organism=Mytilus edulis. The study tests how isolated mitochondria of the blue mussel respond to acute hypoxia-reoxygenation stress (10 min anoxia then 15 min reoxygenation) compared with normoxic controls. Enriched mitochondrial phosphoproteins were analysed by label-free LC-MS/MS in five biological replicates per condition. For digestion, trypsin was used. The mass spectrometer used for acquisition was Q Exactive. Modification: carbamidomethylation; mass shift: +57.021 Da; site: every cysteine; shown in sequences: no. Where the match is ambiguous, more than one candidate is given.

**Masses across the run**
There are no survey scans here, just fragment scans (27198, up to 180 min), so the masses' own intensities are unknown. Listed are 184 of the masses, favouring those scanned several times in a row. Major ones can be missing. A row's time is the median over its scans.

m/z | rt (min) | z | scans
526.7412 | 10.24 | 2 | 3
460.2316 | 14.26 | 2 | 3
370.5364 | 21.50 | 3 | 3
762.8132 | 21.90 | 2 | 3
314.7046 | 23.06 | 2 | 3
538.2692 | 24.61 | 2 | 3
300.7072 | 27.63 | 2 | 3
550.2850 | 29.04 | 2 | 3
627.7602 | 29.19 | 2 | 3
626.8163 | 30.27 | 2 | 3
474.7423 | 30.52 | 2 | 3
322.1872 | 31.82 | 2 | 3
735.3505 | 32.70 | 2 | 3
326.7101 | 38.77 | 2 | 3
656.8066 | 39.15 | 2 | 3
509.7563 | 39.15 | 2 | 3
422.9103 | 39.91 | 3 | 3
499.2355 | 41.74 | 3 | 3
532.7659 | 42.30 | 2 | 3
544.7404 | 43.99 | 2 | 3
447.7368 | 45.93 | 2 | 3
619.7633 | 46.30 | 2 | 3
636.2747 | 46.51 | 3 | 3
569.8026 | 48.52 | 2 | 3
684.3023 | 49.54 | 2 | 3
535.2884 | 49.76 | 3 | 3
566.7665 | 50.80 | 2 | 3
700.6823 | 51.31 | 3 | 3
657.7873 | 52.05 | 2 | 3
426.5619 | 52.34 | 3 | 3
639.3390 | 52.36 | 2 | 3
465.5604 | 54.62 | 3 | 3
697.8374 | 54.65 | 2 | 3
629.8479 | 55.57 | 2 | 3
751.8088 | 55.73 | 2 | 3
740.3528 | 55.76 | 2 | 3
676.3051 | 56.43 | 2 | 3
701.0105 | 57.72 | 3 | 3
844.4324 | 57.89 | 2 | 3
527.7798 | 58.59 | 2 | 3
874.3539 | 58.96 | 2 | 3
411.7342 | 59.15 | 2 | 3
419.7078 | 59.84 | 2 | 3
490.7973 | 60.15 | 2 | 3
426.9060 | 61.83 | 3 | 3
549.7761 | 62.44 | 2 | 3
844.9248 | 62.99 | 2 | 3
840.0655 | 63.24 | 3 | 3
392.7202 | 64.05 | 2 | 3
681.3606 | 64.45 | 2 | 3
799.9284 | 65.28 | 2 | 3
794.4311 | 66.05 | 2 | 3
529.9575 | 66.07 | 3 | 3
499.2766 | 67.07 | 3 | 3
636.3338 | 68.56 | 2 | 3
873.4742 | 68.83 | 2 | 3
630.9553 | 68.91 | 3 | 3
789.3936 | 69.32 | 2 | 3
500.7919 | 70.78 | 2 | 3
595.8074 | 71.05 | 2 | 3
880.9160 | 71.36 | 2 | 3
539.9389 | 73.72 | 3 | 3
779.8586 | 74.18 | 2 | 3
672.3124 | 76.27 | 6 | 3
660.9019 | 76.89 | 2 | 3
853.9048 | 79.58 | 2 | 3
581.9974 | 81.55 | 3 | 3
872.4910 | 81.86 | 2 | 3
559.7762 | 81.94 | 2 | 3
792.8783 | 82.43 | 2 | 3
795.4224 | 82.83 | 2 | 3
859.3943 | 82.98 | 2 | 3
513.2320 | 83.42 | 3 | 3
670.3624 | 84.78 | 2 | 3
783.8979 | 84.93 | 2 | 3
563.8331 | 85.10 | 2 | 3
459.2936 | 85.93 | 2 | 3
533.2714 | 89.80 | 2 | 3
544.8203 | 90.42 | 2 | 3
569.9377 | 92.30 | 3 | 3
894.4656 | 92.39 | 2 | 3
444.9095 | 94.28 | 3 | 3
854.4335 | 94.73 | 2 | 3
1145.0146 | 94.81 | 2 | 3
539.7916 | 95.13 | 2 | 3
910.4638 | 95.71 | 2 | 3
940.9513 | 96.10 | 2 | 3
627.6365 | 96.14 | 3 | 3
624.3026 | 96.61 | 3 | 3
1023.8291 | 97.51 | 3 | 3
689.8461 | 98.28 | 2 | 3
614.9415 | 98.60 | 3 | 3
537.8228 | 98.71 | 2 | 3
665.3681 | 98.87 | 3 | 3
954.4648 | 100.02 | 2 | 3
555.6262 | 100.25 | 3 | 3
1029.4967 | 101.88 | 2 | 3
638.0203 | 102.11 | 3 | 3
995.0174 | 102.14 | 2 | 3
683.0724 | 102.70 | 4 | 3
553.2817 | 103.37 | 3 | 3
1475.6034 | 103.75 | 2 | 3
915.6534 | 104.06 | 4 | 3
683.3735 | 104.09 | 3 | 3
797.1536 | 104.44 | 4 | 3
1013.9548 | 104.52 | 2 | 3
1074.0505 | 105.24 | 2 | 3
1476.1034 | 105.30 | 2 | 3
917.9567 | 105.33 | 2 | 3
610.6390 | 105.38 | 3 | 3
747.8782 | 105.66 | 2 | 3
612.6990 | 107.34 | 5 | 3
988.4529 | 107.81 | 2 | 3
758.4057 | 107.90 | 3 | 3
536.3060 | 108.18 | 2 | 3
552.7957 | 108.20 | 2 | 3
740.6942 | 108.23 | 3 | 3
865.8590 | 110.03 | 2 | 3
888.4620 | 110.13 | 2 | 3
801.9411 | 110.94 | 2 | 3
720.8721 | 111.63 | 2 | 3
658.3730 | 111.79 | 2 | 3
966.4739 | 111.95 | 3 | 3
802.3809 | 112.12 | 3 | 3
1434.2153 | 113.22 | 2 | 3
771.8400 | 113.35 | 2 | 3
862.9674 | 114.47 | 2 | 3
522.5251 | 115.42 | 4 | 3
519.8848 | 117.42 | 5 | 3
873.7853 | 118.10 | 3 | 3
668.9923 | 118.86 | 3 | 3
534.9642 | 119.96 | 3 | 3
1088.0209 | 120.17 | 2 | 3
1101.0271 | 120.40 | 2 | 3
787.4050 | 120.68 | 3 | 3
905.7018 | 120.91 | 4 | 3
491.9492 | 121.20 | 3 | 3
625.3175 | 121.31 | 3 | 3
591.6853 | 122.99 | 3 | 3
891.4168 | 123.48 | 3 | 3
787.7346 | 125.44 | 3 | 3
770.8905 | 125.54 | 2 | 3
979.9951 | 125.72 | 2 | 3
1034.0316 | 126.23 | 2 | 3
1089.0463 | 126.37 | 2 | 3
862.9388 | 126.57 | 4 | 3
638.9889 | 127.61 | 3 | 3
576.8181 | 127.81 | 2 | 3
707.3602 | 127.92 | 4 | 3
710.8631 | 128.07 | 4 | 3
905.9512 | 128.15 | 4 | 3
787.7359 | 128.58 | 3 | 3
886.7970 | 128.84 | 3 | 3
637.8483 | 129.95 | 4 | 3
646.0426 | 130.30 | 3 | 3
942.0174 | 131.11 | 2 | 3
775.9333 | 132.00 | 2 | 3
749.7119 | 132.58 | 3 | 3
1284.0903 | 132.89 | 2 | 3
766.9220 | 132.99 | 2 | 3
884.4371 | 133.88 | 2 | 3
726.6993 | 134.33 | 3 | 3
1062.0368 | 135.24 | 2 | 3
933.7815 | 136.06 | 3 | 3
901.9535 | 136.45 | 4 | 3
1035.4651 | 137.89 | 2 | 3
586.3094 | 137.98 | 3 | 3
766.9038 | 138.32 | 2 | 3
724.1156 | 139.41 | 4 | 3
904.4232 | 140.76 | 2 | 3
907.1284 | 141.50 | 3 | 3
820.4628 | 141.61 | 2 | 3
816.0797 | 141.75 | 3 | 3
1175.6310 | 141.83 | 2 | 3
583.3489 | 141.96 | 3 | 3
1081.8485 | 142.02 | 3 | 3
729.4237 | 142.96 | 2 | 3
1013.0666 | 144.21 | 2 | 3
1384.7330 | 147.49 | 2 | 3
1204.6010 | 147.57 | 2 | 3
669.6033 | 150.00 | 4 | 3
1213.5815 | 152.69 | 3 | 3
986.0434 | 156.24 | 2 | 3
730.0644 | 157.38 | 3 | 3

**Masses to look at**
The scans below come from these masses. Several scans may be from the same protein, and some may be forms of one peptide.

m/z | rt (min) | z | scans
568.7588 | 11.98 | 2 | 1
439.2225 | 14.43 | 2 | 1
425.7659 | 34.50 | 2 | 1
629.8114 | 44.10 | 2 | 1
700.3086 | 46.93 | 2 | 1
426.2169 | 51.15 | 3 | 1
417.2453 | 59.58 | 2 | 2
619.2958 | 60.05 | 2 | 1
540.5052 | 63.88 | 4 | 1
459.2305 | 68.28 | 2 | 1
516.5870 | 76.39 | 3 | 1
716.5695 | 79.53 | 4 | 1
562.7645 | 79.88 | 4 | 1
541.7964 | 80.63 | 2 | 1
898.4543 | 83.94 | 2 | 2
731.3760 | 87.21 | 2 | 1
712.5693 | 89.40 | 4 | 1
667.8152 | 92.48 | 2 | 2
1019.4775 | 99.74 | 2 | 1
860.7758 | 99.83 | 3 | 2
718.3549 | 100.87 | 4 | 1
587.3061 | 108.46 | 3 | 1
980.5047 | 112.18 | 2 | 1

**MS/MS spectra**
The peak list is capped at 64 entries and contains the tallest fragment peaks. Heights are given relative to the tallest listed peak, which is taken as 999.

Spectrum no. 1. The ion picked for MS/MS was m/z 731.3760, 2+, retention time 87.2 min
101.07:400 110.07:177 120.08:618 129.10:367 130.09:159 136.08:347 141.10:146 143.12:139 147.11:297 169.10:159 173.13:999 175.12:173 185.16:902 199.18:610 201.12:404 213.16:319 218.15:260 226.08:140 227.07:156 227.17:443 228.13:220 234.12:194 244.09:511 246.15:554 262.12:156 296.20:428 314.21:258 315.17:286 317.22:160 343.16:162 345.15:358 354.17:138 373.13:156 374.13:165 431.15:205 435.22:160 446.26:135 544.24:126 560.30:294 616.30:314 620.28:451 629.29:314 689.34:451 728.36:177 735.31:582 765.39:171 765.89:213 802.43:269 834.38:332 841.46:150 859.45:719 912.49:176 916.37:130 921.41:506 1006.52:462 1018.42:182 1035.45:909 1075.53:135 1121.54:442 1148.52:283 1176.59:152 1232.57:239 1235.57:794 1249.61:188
Sequence: LVQDFGLENEVAK
Assignment confidence: very likely
Peak identities: Q immonium = 101.07, F immonium = 120.08, y1-H2O = 129.10, y1-NH3 = 130.09, y1 = 147.11, a2 = 185.16, y2-NH3 = 201.12, b2 = 213.16, y2 = 218.15, y3 = 317.22, internal VQD = 343.16, internal ENE = 373.13, y4 = 446.26, y5 = 560.30, y11-H2O++ = 616.30, y6 = 689.34, y7 = 802.43, y8 = 859.45, y9 = 1006.52, y10 = 1121.54, y11-NH3 = 1232.57, y11 = 1249.61

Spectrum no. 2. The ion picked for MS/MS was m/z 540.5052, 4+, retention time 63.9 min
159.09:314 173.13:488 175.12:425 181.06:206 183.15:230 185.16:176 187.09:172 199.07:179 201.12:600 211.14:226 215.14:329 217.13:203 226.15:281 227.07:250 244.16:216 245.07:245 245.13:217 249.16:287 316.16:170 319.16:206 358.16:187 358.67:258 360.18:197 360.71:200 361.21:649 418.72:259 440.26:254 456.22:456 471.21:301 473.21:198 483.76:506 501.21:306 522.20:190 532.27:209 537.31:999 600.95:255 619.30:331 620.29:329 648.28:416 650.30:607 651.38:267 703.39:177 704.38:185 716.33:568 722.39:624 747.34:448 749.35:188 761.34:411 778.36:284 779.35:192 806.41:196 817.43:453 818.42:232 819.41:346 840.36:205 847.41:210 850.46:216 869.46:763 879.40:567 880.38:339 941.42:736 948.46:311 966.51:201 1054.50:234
Sequence: EDIPKDCFVIYQGHHGDK via the M+1 peak
Assignment confidence: very likely
Peak identities: b2-H2O = 227.07, b2 = 245.07, y3 = 319.16, b3 = 358.16, y4 = 456.22, y8++ = 471.21, internal PKDC = 501.21, internal DCFV = 522.20, y15+++ = 600.95, internal PKDCF = 648.28, y6 = 650.30, internal PKDCFV = 747.34, y7-NH3 = 761.34, y7 = 778.36, y13-H2O++ = 779.35, b7-H2O = 840.36, y8 = 941.42, y16-H2O++ = 948.46, y9 = 1054.50

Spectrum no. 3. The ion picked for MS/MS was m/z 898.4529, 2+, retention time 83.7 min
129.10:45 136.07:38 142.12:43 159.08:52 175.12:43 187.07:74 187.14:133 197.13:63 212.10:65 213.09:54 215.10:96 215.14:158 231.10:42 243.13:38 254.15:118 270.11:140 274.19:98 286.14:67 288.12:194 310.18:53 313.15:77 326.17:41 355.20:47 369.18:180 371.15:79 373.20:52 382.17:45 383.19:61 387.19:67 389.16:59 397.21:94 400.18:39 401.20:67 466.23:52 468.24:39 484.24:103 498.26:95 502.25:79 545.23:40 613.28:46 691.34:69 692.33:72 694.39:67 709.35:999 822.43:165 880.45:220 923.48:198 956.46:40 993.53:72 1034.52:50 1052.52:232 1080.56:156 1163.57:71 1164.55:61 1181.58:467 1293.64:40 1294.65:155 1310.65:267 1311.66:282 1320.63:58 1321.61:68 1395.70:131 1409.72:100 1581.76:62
Sequence: LTGETLEETLPNTSYK
Assignment confidence: near certain
Peak identities: y1-H2O = 129.10, Y immonium = 136.07, internal TG = 159.08, internal GE = 187.07, a2 = 187.14, b2-H2O = 197.13, internal PN = 212.10, internal ET-H2O = 213.09, b2 = 215.14, internal ET = 231.10, internal LE = 243.13, b3-H2O = 254.15, internal TGE-H2O = 270.11, internal TGE = 288.12, y2 = 310.18, internal PNT = 313.15, a4 = 373.20, b4-H2O = 383.19, internal TGET = 389.16, y3 = 397.21, internal PNTS = 400.18, b4 = 401.20, b5-H2O = 484.24, y4 = 498.26, b5 = 502.25, y6-H2O = 691.34, y6-NH3 = 692.33, y6 = 709.35, y7 = 822.43, y8 = 923.48, b9-H2O = 956.46, y9-H2O = 1034.52, y9 = 1052.52, y11 = 1294.65, y12 = 1395.70, y14 = 1581.76
Probably mixed in: VDATVETSLGEKYEVR, 2+, precursor 898.46. Ions: y1 = 175.12, b2 = 215.10, y2 = 274.19, b3 = 286.14, b4 = 387.19, y5 = 694.39, y7 = 880.45, y9 = 1080.56, y11 = 1310.65, y12 = 1409.72

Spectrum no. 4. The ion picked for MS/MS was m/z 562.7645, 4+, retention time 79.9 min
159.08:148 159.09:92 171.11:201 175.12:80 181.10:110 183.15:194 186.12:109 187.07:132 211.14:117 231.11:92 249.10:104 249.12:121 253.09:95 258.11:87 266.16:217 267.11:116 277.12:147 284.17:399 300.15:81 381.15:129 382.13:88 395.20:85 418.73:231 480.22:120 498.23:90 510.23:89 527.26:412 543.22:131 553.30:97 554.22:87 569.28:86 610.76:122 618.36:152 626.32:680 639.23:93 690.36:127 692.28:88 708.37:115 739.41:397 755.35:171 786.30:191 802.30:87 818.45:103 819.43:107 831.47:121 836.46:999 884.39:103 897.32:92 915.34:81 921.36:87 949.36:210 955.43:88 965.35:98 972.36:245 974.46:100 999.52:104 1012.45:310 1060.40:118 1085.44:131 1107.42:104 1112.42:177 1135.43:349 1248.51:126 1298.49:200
Sequence: IGEFEQEHDYYPLVNEHK via the M+1 peak
Assignment confidence: near certain
Peak identities: internal GE-CO = 159.08, b2 = 171.11, internal PL-CO = 183.15, internal GE = 187.07, internal PL = 211.14, internal EH-H2O = 249.10, internal EF-CO = 249.12, internal HD = 253.09, internal EQ = 258.11, y2-H2O = 266.16, internal EH = 267.11, internal EF = 277.12, y2 = 284.17, b3 = 300.15, internal NEH = 381.15, internal EHD = 382.13, y3-H2O = 395.20, y7++ = 418.73, internal VNEH = 480.22, y4-NH3 = 510.23, y4 = 527.26, b9++ = 543.22, internal PLVNE = 553.30, y5 = 626.32, y6 = 739.41, y7-H2O = 818.45, y7-NH3 = 819.43, y7 = 836.46, y8 = 999.52, b9 = 1085.44, b10 = 1248.51

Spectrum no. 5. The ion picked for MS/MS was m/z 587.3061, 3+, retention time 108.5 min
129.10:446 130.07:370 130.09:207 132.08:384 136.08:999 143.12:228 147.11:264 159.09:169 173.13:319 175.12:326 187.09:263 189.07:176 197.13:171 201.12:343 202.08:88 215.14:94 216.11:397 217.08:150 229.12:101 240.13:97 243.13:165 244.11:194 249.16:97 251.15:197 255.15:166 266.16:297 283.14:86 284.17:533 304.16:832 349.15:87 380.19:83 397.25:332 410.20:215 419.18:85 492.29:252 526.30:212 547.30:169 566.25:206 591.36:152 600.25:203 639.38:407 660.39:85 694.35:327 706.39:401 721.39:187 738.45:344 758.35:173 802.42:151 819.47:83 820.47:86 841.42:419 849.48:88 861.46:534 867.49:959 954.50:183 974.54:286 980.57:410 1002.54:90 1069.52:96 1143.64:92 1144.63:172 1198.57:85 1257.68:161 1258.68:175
Sequence: MGGSVANYIEVLELHK
Assignment confidence: near certain
Peak identities: y1-H2O = 129.10, y1-NH3 = 130.09, Y immonium = 136.08, y1 = 147.11, b2 = 189.07, internal GGS = 202.08, y2-H2O = 266.16, y2 = 284.17, internal ANY = 349.15, internal ELH = 380.19, y3 = 397.25, y4 = 526.30, b7-NH3 = 600.25, y5 = 639.38, y6 = 738.45, y7-H2O = 849.48, y7 = 867.49, y8 = 980.57, y9 = 1143.64, y10 = 1257.68, y10 iso1 = 1258.68

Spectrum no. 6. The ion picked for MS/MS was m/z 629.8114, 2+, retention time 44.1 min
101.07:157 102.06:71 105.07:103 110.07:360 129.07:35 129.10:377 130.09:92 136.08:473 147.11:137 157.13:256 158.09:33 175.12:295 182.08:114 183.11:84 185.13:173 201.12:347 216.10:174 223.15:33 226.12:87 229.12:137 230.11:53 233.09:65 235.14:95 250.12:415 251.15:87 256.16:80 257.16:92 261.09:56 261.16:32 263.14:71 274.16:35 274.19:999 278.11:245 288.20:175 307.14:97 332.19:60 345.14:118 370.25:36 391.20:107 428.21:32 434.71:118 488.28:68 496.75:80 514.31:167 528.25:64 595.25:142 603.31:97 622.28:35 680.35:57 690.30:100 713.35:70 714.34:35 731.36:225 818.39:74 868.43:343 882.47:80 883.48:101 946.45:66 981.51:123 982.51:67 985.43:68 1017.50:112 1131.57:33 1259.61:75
Sequence: NYLHQDVDVR
Assignment confidence: near certain
Peak identities: Q immonium = 101.07, H immonium = 110.07, Y immonium = 136.08, y1-NH3 = 158.09, y1 = 175.12, internal LH-CO = 223.15, a2 = 250.12, internal LH = 251.15, b2-NH3 = 261.09, y2 = 274.19, b2 = 278.11, b3 = 391.20, y7++ = 434.71, y4 = 488.28, b4 = 528.25, y5 = 603.31, y6-NH3 = 714.34, y6 = 731.36, y7 = 868.43, y8 = 981.51, b8 = 985.43

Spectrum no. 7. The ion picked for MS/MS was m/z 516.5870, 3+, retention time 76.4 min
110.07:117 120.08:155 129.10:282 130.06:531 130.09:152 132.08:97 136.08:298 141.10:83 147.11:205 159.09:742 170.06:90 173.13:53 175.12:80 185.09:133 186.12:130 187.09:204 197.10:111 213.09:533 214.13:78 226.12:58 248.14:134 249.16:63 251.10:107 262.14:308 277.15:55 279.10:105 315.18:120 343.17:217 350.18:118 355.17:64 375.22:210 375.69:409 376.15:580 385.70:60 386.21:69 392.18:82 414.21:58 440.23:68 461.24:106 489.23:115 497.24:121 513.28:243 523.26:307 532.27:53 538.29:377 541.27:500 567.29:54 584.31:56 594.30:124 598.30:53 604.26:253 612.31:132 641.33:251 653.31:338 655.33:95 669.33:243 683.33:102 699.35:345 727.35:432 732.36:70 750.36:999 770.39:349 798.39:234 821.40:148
Sequence: GREPTWAPDYLDK
Assignment confidence: near certain
Peak identities: y1-H2O = 129.10, y1-NH3 = 130.09, Y immonium = 136.08, y1 = 147.11, W immonium = 159.09, internal PD-CO = 185.09, b2-NH3 = 197.10, internal PD = 213.09, b2 = 214.13, internal YL-CO = 249.16, internal DY-CO = 251.10, y2 = 262.14, internal YL = 277.15, internal DY = 279.10, a3 = 315.18, b3 = 343.17, b6-H2O++ = 355.17, y3 = 375.22, y6++ = 375.69, internal PDY = 376.15, internal DYL = 392.18, b4 = 440.23, internal PDYL = 489.23, a5 = 513.28, b5-H2O = 523.26, y4 = 538.29, b5 = 541.27, internal PDYLD = 604.26, y5 = 653.31, a6 = 699.35, b6 = 727.35, y6-H2O = 732.36, y6 = 750.36, a7 = 770.39, b7 = 798.39, y7 = 821.40

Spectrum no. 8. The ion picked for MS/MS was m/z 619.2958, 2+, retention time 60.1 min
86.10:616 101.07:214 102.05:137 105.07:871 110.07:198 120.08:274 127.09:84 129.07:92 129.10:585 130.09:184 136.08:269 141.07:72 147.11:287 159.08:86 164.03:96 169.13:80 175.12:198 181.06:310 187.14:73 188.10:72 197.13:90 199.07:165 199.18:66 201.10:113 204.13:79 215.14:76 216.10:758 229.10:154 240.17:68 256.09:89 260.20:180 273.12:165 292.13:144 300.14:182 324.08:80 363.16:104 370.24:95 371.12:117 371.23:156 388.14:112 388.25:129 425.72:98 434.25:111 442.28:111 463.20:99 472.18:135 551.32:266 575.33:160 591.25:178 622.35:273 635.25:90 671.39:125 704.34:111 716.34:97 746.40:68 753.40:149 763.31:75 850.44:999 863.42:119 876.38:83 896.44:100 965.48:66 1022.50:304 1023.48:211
Sequence: SQGDPMAYQLK
Assignment confidence: near certain
Peak identities: L/I immonium = 86.10, Q immonium = 101.07, y1-H2O = 129.10, y1-NH3 = 130.09, Y immonium = 136.08, y1 = 147.11, a2 = 188.10, b2-NH3 = 199.07, internal PM-CO = 201.10, b2 = 216.10, internal PM = 229.10, b3-NH3 = 256.09, y2 = 260.20, b3 = 273.12, internal YQ = 292.13, internal PMA = 300.14, internal AYQ = 363.16, y3-H2O = 370.24, b4-NH3 = 371.12, y3-NH3 = 371.23, b4 = 388.14, y3 = 388.25, y7++ = 425.72, internal PMAY = 463.20, y4 = 551.32, internal PMAYQ = 591.25, y5 = 622.35, y6 = 753.40, y7 = 850.44, y8 = 965.48, y9 = 1022.50

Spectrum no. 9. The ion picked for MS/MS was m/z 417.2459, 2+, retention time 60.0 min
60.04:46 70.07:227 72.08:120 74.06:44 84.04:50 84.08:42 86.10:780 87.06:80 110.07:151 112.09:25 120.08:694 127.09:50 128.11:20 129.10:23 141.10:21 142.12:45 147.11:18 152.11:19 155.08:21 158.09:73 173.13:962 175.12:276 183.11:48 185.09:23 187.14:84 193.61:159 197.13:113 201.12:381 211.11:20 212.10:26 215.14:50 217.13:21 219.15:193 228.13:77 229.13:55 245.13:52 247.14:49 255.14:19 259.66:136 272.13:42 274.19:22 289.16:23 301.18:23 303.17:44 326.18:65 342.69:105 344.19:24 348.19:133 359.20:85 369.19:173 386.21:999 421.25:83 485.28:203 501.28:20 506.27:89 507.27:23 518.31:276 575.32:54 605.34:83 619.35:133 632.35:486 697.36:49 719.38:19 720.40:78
Sequence: LTTPFVR
Assignment confidence: near certain
Peak identities: P immonium = 70.07, V immonium = 72.08, T immonium = 74.06, L/I immonium = 86.10, R-NH3 immonium = 112.09, F immonium = 120.08, y1-NH3 = 158.09, y1 = 175.12, a2 = 187.14, b2-H2O = 197.13, b2 = 215.14, y4++ = 259.66, y2 = 274.19, y5-H2O++ = 301.18, internal PFV = 344.19, y3 = 421.25, y4-NH3 = 501.28, y4 = 518.31, y5 = 619.35, y6 = 720.40

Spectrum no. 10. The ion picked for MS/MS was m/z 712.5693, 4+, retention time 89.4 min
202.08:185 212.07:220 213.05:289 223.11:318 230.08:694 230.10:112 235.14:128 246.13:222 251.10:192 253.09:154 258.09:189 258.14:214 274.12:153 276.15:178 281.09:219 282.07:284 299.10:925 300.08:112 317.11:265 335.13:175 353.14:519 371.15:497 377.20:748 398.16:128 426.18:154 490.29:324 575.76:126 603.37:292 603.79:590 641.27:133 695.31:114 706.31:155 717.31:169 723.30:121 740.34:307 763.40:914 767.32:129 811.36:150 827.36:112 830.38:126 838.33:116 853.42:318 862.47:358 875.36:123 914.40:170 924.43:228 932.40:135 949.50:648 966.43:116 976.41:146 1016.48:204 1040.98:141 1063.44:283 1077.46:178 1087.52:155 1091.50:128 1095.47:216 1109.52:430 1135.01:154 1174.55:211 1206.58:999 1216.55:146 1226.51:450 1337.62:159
Sequence: DNSVYSTSFHDKEMPCSVCLITEK
Assignment confidence: near certain
Peak identities: a2 = 202.08, b2-H2O = 212.07, b2-NH3 = 213.05, internal YS-CO = 223.11, b2 = 230.08, internal CL-CO = 246.13, internal YS = 251.10, internal HD = 253.09, y2-H2O = 258.14, internal CL = 274.12, y2 = 276.15, b3-H2O = 299.10, b3-NH3 = 300.08, b3 = 317.11, y3 = 377.20, b4-H2O = 398.16, y4 = 490.29, y5 = 603.37, y10++ = 603.79, internal PCSVCL = 717.31, y6 = 763.40, b7 = 767.32, y20+++ = 811.36, y7 = 862.47, y8 = 949.50, y17++ = 1040.98, y18++ = 1091.50, y9 = 1109.52, y19++ = 1135.01, y10 = 1206.58, y20++ = 1216.55, y11 = 1337.62

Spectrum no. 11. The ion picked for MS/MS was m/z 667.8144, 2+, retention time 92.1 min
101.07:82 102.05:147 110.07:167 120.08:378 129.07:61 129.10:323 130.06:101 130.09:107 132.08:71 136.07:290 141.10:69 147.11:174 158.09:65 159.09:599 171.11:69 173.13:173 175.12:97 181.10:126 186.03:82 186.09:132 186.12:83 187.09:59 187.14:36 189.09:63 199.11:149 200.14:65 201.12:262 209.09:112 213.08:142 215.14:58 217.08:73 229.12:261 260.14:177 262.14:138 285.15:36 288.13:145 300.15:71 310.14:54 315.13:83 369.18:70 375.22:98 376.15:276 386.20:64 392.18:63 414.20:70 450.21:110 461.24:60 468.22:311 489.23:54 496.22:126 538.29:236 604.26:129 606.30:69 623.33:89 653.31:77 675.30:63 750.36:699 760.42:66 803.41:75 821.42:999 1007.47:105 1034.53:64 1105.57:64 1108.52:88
Against scan 7, this peptide measures about 213.12 Da lighter. Recurring here: that scan's y1, y2, y3, y4, y5, y6 and y7.
Sequence: EPTWAPDYLDK
Assignment confidence: near certain
Peak identities: a1 = 102.05, y1-H2O = 129.10, y1-NH3 = 130.09, Y immonium = 136.07, y1 = 147.11, W immonium = 159.09, a2 = 199.11, internal LD-CO = 201.12, b2-H2O = 209.09, internal PD = 213.08, internal LD = 229.12, internal TW-CO = 260.14, y2 = 262.14, internal TW = 288.13, a3 = 300.15, b3-H2O = 310.14, y3 = 375.22, internal PDY = 376.15, internal PDYL = 489.23, b4-H2O = 496.22, y4 = 538.29, internal PDYLD = 604.26, y5 = 653.31, y6 = 750.36, y7 = 821.42, y8 = 1007.47, y9 = 1108.52

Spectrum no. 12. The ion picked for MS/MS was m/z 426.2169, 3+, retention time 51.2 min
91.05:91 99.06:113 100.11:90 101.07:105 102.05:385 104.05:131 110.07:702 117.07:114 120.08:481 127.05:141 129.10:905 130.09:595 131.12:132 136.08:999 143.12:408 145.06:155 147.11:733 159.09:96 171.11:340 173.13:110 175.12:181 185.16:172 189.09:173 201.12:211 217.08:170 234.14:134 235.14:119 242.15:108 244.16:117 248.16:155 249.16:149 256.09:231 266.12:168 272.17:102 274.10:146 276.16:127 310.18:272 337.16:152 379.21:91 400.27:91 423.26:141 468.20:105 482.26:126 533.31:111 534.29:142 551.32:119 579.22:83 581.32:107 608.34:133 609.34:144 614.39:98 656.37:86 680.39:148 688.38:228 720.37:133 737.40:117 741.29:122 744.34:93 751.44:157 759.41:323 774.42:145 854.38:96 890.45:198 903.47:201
Sequence: LGSEMAHQLYK
Assignment confidence: near certain
Peak identities: Q immonium = 101.07, E immonium = 102.05, M immonium = 104.05, H immonium = 110.07, internal GS-CO = 117.07, internal GS-H2O = 127.05, y1-H2O = 129.10, y1-NH3 = 130.09, Y immonium = 136.08, a2 = 143.12, internal GS = 145.06, y1 = 147.11, b2 = 171.11, internal SE-CO = 189.09, internal SE = 217.08, internal QL = 242.15, internal GSE-H2O = 256.09, internal HQ = 266.12, internal GSE = 274.10, y4++ = 276.16, y2 = 310.18, internal AHQ = 337.16, internal HQL = 379.21, y3 = 423.26, internal MAHQ = 468.20, y4-NH3 = 534.29, y4 = 551.32, y5 = 688.38, y6 = 759.41, b8 = 854.38, y7 = 890.45

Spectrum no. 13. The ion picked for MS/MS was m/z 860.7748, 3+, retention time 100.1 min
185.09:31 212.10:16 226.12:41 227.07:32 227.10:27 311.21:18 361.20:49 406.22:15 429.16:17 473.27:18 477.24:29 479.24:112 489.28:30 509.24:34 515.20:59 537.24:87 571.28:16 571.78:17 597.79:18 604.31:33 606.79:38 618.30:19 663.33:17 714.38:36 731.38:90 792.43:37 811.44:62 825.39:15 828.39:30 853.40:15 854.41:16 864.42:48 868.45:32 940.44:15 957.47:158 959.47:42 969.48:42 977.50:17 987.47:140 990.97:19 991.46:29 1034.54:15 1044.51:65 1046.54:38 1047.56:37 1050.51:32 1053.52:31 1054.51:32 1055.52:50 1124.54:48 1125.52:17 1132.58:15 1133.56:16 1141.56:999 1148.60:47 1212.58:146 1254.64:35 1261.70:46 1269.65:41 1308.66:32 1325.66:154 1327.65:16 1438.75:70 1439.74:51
Sequence: no confident match

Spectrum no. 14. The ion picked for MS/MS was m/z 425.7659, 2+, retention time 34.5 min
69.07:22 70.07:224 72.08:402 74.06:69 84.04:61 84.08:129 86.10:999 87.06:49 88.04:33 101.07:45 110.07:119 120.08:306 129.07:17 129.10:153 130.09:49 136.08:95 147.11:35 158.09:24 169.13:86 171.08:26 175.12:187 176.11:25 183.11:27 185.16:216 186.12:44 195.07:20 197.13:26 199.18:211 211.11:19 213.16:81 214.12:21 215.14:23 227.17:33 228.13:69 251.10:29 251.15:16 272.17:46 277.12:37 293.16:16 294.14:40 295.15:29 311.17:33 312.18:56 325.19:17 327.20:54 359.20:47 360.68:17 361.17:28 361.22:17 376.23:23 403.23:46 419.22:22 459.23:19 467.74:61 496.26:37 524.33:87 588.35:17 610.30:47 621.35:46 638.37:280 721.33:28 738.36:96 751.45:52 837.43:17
Sequence: VLNVLHR
Assignment confidence: likely
Peak identities: V immonium = 72.08, L/I immonium = 86.10, N immonium = 87.06, H immonium = 110.07, y1-NH3 = 158.09, y1 = 175.12, a2 = 185.16, internal NV-CO = 186.12, b2 = 213.16, internal NV = 214.12, internal LN = 228.13, internal LH = 251.15, y2-NH3 = 295.15, y2 = 312.18, b3 = 327.20, y6++ = 376.23, y4 = 524.33, y5-NH3 = 621.35, y5 = 638.37, y6 = 751.45

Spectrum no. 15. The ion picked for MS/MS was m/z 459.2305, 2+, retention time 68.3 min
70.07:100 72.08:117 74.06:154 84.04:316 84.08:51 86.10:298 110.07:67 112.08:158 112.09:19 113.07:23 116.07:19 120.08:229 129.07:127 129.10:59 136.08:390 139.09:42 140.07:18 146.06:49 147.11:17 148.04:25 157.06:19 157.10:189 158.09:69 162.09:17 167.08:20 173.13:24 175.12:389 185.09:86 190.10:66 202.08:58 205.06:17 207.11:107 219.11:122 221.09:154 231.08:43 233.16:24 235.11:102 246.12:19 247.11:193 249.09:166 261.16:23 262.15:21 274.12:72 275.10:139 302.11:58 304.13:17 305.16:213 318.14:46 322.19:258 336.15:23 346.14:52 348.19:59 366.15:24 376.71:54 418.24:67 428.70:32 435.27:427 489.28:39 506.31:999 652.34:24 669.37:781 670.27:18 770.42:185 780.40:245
Sequence: M[+15.9949]TTVFFR
Assignment confidence: near certain
Peak identities: V immonium = 72.08, T immonium = 74.06, R-NH3 immonium = 112.09, F immonium = 120.08, y1-NH3 = 158.09, y1 = 175.12, b2-CH4SO = 185.09, a2 = 221.09, b2-H2O = 231.08, b2 = 249.09, y2-NH3 = 305.16, y2 = 322.19, internal TVF = 348.19, y6-H2O++ = 376.71, y5-NH3 = 652.34, y5 = 669.37, y6 = 770.42

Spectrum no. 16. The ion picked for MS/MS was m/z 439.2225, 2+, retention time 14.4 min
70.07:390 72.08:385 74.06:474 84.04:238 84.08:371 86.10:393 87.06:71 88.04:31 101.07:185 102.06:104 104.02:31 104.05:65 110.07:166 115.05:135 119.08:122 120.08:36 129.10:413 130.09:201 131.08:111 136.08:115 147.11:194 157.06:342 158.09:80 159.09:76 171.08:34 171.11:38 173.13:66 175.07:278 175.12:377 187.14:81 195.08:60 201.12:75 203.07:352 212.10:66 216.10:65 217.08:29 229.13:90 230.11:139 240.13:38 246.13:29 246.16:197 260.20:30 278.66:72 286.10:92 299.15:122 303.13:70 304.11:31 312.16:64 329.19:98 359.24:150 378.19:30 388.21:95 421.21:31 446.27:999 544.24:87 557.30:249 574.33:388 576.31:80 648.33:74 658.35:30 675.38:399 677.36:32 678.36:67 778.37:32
Sequence: SDTQSIAR
Assignment confidence: near certain
Peak identities: T immonium = 74.06, Q-NH3 immonium = 84.04, L/I immonium = 86.10, D immonium = 88.04, Q immonium = 101.07, y1-NH3 = 158.09, internal SI-CO = 173.13, a2 = 175.07, y1 = 175.12, internal SI = 201.12, b2 = 203.07, internal TQ-H2O = 212.10, internal QS = 216.10, internal DT = 217.08, y2-NH3 = 229.13, internal TQ = 230.11, y2 = 246.16, y5-H2O++ = 278.66, b3-H2O = 286.10, b3 = 304.11, y6-H2O++ = 329.19, y3 = 359.24, y4 = 446.27, y5-NH3 = 557.30, y5 = 574.33, y6-NH3 = 658.35, y6 = 675.38

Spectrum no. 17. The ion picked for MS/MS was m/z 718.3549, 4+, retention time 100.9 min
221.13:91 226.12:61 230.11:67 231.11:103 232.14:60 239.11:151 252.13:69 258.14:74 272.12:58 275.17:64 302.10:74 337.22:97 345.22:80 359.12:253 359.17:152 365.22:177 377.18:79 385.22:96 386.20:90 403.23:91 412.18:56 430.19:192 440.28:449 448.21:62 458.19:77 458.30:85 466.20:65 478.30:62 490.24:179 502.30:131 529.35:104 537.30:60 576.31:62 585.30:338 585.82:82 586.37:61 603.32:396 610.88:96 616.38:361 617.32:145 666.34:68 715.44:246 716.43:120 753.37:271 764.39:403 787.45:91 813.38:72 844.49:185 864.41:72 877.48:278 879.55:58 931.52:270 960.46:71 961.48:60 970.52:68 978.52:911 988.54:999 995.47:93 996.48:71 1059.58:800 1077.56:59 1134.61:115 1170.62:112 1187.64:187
Sequence: HTPPGILALDN[+0.9840]VHYFAQNQSENYIK
Assignment confidence: toss-up
Close rivals: HTPPGILALDNVHYFAQ[+0.9840]NQSENYIK (long shot); HTPPGILALDNVHYFAQNQSENYIK via the M+1 peak (long shot); HTPPGILALDNVHYFAQN[+0.9840]QSENYIK (long shot)
Peak identities under the best match: b2 = 239.11, b8-H2O++ = 385.22, b5 = 490.24, y4 = 537.30, b6-H2O = 585.30, b6 = 603.32, y5 = 666.34, y6 = 753.37, b8 = 787.45, y7-NH3 = 864.41, y8 = 995.47

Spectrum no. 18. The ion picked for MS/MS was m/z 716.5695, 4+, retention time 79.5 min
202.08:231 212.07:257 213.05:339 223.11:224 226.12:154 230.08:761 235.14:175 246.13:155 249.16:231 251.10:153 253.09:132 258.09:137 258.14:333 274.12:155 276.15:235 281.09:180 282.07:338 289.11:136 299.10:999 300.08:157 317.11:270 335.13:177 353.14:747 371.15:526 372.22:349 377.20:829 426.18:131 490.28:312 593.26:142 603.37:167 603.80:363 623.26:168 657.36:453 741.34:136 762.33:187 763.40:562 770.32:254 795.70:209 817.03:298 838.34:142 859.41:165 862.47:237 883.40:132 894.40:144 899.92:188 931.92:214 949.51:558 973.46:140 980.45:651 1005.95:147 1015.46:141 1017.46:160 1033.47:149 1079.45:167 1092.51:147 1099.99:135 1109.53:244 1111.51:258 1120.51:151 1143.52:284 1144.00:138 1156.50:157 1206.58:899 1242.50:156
Compared with scan 10, the neutral mass is about 16.00 Da heavier. Shared peaks include that scan's y4, y5, y6, y7, y8, y9, y10 and y10++.
Sequence: DNSVYSTSFHDKEM[+15.9949]PCSVCLITEK
Assignment confidence: near certain
Peak identities: a2 = 202.08, b2-H2O = 212.07, b2-NH3 = 213.05, internal YS-CO = 223.11, b2 = 230.08, internal CL-CO = 246.13, internal YS = 251.10, internal HD = 253.09, internal PC = 258.09, y2-H2O = 258.14, internal CL = 274.12, y2 = 276.15, a3 = 289.11, b3-H2O = 299.10, b3-NH3 = 300.08, b3 = 317.11, y3 = 377.20, y4 = 490.28, y5 = 603.37, y10++ = 603.80, y19+++ = 762.33, y6 = 763.40, y7 = 862.47, y15-CH4SO++ = 899.92, y15++ = 931.92, y8 = 949.51, y9-NH3 = 1092.51, y9 = 1109.53, y10 = 1206.58

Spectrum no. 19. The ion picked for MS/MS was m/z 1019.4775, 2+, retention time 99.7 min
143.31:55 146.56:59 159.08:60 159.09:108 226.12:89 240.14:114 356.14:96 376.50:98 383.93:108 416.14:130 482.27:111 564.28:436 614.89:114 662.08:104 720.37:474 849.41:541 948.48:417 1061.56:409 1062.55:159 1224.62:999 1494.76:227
Sequence: ADNDQGNVYLVEGVCGSLK
Assignment confidence: very likely
Peak identities: a2 = 159.08, b4 = 416.14, y5 = 564.28, y7 = 720.37, y8 = 849.41, y9 = 948.48, y10 = 1061.56, y11 = 1224.62, y14 = 1494.76

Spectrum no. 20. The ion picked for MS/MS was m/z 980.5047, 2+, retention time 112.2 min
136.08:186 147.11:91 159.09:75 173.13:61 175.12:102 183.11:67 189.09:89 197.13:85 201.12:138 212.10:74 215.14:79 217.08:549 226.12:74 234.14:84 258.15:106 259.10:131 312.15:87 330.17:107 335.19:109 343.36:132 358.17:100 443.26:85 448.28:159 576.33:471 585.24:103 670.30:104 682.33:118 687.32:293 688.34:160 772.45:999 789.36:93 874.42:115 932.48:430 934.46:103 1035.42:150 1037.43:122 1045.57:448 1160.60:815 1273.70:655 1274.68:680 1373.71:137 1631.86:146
Sequence: SELSGNVIDLCPVGALTSK
Assignment confidence: near certain
Peak identities: y1 = 147.11, internal LS-CO = 173.13, internal LS-H2O = 183.11, a2 = 189.09, internal PV = 197.13, internal LS = 201.12, internal LT = 215.14, b2 = 217.08, y2 = 234.14, internal LSG = 258.15, internal SGN = 259.10, b3-H2O = 312.15, b3 = 330.17, y3 = 335.19, internal SGNV = 358.17, y4 = 448.28, y6 = 576.33, b7-NH3 = 670.30, b7 = 687.32, y8 = 772.45, y9 = 932.48, y10 = 1045.57, y11 = 1160.60, y12 = 1273.70

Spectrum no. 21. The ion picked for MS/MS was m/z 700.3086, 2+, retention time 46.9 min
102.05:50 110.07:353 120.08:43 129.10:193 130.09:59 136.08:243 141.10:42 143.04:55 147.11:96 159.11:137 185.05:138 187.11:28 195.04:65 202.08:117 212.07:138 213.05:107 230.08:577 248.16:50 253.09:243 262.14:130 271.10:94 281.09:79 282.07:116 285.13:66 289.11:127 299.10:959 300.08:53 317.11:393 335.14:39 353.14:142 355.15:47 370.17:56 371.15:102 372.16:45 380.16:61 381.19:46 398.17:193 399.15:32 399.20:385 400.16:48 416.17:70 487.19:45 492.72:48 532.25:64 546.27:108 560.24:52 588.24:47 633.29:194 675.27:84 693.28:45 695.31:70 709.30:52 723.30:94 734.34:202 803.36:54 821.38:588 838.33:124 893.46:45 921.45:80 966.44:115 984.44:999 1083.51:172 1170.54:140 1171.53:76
Compared with scan 10, this peptide measures about 1447.65 Da lighter. Shared peaks include that scan's b2 and b3. Shifted by that mass, divided by the ion's charge: that scan's y20++ to 492.72 (y8++ here).
Sequence: DNSVYSTSFHDK
Assignment confidence: near certain
Peak identities: H immonium = 110.07, F immonium = 120.08, y1-H2O = 129.10, y1-NH3 = 130.09, Y immonium = 136.08, y1 = 147.11, internal SV-CO = 159.11, internal SV = 187.11, a2 = 202.08, b2-H2O = 212.07, b2-NH3 = 213.05, b2 = 230.08, internal HD = 253.09, y2 = 262.14, internal FH = 285.13, a3 = 289.11, b3-H2O = 299.10, b3-NH3 = 300.08, b3 = 317.11, internal SFH = 372.16, y3-H2O = 381.19, b4-H2O = 398.17, b4-NH3 = 399.15, y3 = 399.20, internal FHD = 400.16, b4 = 416.17, internal SFHD = 487.19, y8++ = 492.72, y4 = 546.27, y5 = 633.29, y6 = 734.34, y7-H2O = 803.36, y7 = 821.38, y8-H2O = 966.44, y8 = 984.44, y9 = 1083.51, y10 = 1170.54

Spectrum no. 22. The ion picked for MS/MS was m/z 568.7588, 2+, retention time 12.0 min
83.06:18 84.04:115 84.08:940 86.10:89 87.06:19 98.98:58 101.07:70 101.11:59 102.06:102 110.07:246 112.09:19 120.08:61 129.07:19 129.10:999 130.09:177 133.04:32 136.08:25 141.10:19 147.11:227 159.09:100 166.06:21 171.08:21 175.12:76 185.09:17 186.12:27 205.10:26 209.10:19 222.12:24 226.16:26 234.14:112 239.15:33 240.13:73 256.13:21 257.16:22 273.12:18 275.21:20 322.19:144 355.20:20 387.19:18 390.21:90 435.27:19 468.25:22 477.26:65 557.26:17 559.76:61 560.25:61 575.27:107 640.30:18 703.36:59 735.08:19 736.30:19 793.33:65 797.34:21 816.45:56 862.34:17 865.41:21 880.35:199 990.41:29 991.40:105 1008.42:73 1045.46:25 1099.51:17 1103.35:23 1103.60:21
Sequence: KQSGCGEGWK
Assignment confidence: near certain
Peak identities: E-H2O immonium = 84.04, K-NH3 immonium = 84.08, Q immonium = 101.07, a1 = 101.11, E immonium = 102.06, y1-H2O = 129.10, y1-NH3 = 130.09, C(cam) immonium = 133.04, y1 = 147.11, W immonium = 159.09, b2-H2O = 239.15, b2-NH3 = 240.13, b2 = 257.16, internal QSG = 273.12, y3 = 390.21, parent-H2O++ = 559.76, parent-NH3++ = 560.25, y6 = 736.30, y7 = 793.33, y8-H2O = 862.34, y8 = 880.35, b9 = 990.41, y9-NH3 = 991.40, y9 = 1008.42

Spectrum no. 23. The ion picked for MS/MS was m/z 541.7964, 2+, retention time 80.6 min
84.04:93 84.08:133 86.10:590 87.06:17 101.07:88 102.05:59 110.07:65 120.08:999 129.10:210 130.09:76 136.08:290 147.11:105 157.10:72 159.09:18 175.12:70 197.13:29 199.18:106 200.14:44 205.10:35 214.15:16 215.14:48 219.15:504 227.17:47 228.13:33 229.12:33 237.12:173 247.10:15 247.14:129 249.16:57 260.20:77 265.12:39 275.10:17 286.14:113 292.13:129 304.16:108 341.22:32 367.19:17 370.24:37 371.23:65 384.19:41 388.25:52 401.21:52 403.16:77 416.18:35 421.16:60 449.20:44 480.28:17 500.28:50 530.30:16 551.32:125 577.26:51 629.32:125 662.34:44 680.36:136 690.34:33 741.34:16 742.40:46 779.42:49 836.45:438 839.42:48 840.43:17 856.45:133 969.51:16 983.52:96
Sequence: VFGVEYQIK
Assignment confidence: near certain
Peak identities: E-H2O immonium = 84.04, K-NH3 immonium = 84.08, L/I immonium = 86.10, Q immonium = 101.07, E immonium = 102.05, F immonium = 120.08, y1-H2O = 129.10, y1-NH3 = 130.09, Y immonium = 136.08, y1 = 147.11, internal GV = 157.10, internal FG = 205.10, a2 = 219.15, internal VE = 229.12, b2 = 247.14, y2 = 260.20, internal GVE = 286.14, internal YQ = 292.13, b3 = 304.16, y3-H2O = 370.24, y3-NH3 = 371.23, y3 = 388.25, internal GVEY = 449.20, y4 = 551.32, y5-H2O = 662.34, y5 = 680.36, y6 = 779.42, y7 = 836.45, y8 = 983.52
Probably mixed in: LLNIEVPER, 2+, precursor 541.81. Ions: y1 = 175.12, b2 = 227.17, b3 = 341.22, y3 = 401.21, y4 = 500.28, y5 = 629.32, y7 = 856.45

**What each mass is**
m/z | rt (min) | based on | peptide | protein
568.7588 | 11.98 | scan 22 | KQSGCGEGWK | NADH-ubiquinone oxidoreductase 75 kDa subunit, mitochondrial (A0A8S3Q200)
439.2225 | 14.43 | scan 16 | SDTQSIAR | Glycerol-3-phosphate dehydrogenase (A0A8S3SQH3)
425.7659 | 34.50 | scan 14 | VLNVLHR (uncertain) | NADH-ubiquinone oxidoreductase 75 kDa subunit, mitochondrial (A0A8S3Q200), if the peptide is right
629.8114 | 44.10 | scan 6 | NYLHQDVDVR | Glycerol-3-phosphate dehydrogenase (A0A8S3SQH3)
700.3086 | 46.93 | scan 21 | DNSVYSTSFHDK | Short-chain collagen C4 (A0A8S3R8F5)
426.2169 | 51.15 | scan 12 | LGSEMAHQLYK | ELMO1 (A0A8S3R6S7)
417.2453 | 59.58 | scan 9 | LTTPFVR | NADH-ubiquinone oxidoreductase 75 kDa subunit, mitochondrial (A0A8S3Q200)
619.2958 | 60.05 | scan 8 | SQGDPMAYQLK | ELMO1 (A0A8S3R6S7)
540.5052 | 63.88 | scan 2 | EDIPKDCFVIYQGHHGDK via the M+1 peak | NADH-ubiquinone oxidoreductase 75 kDa subunit, mitochondrial (A0A8S3Q200)
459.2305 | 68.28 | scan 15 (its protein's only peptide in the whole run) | M[+15.9949]TTVFFR | Uncharacterized protein (A0A8S3R7P4) (rests on one peptide)
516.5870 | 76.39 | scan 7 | GREPTWAPDYLDK | Short-chain collagen C4 (A0A8S3R8F5)
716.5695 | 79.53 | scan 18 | DNSVYSTSFHDKEM[+15.9949]PCSVCLITEK | Short-chain collagen C4 (A0A8S3R8F5)
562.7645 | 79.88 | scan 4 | IGEFEQEHDYYPLVNEHK via the M+1 peak | Heat shock 70 kDa protein 12A (A0A8S3QB39)
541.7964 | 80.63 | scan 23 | VFGVEYQIK | Short-chain collagen C4 (A0A8S3R8F5)
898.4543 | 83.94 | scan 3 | LTGETLEETLPNTSYK | Heat shock 70 kDa protein 12A (A0A8S3QB39)
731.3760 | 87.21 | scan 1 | LVQDFGLENEVAK | a variant or close relative of Glycerol-3-phosphate dehydrogenase (A0A8S3SQH3)
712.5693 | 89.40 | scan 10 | DNSVYSTSFHDKEMPCSVCLITEK | Short-chain collagen C4 (A0A8S3R8F5)
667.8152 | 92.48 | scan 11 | EPTWAPDYLDK | Short-chain collagen C4 (A0A8S3R8F5)
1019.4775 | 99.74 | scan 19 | ADNDQGNVYLVEGVCGSLK | Short-chain collagen C4 (A0A8S3R8F5)
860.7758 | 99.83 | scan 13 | unknown | -
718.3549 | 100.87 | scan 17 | HTPPGILALDN[+0.9840]VHYFAQNQSENYIK (uncertain) | ELMO1 (A0A8S3R6S7)
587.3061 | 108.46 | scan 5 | MGGSVANYIEVLELHK | Glycerol-3-phosphate dehydrogenase (A0A8S3SQH3)
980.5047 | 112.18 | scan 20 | SELSGNVIDLCPVGALTSK | NADH-ubiquinone oxidoreductase 75 kDa subunit, mitochondrial (A0A8S3Q200)

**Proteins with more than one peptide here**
- Scans 1, 5, 6 and 16: 4 peptides of Glycerol-3-phosphate dehydrogenase (MEDL_36895, A0A8S3SQH3) or of its close relatives.
- Scans 2, 9, 20 and 22: 4 peptides of NADH-ubiquinone oxidoreductase 75 kDa subunit, mitochondrial (MEDL_3573, A0A8S3Q200). These scans cover residues 241-259, 327-333, 527-536 and 583-600 of its 747 residues. Scan 14 may belong here too.
- Scans 3 and 4: 2 peptides of Heat shock 70 kDa protein 12A (MEDL_8424, A0A8S3QB39). These scans cover residues 420-435 and 513-530 of its 599 residues.
- Scans 7, 10, 11, 18, 19, 21 and 23: 6 peptides of Short-chain collagen C4 (MEDL_18867, A0A8S3R8F5). These scans cover residues 33-45, 202-234 and 287-305 of its 322 residues.
- Scans 8, 12 and 17: 3 peptides of ELMO1 (MEDL_18396, A0A8S3R6S7). These scans cover residues 166-176, 307-317 and 351-375 of its 705 residues.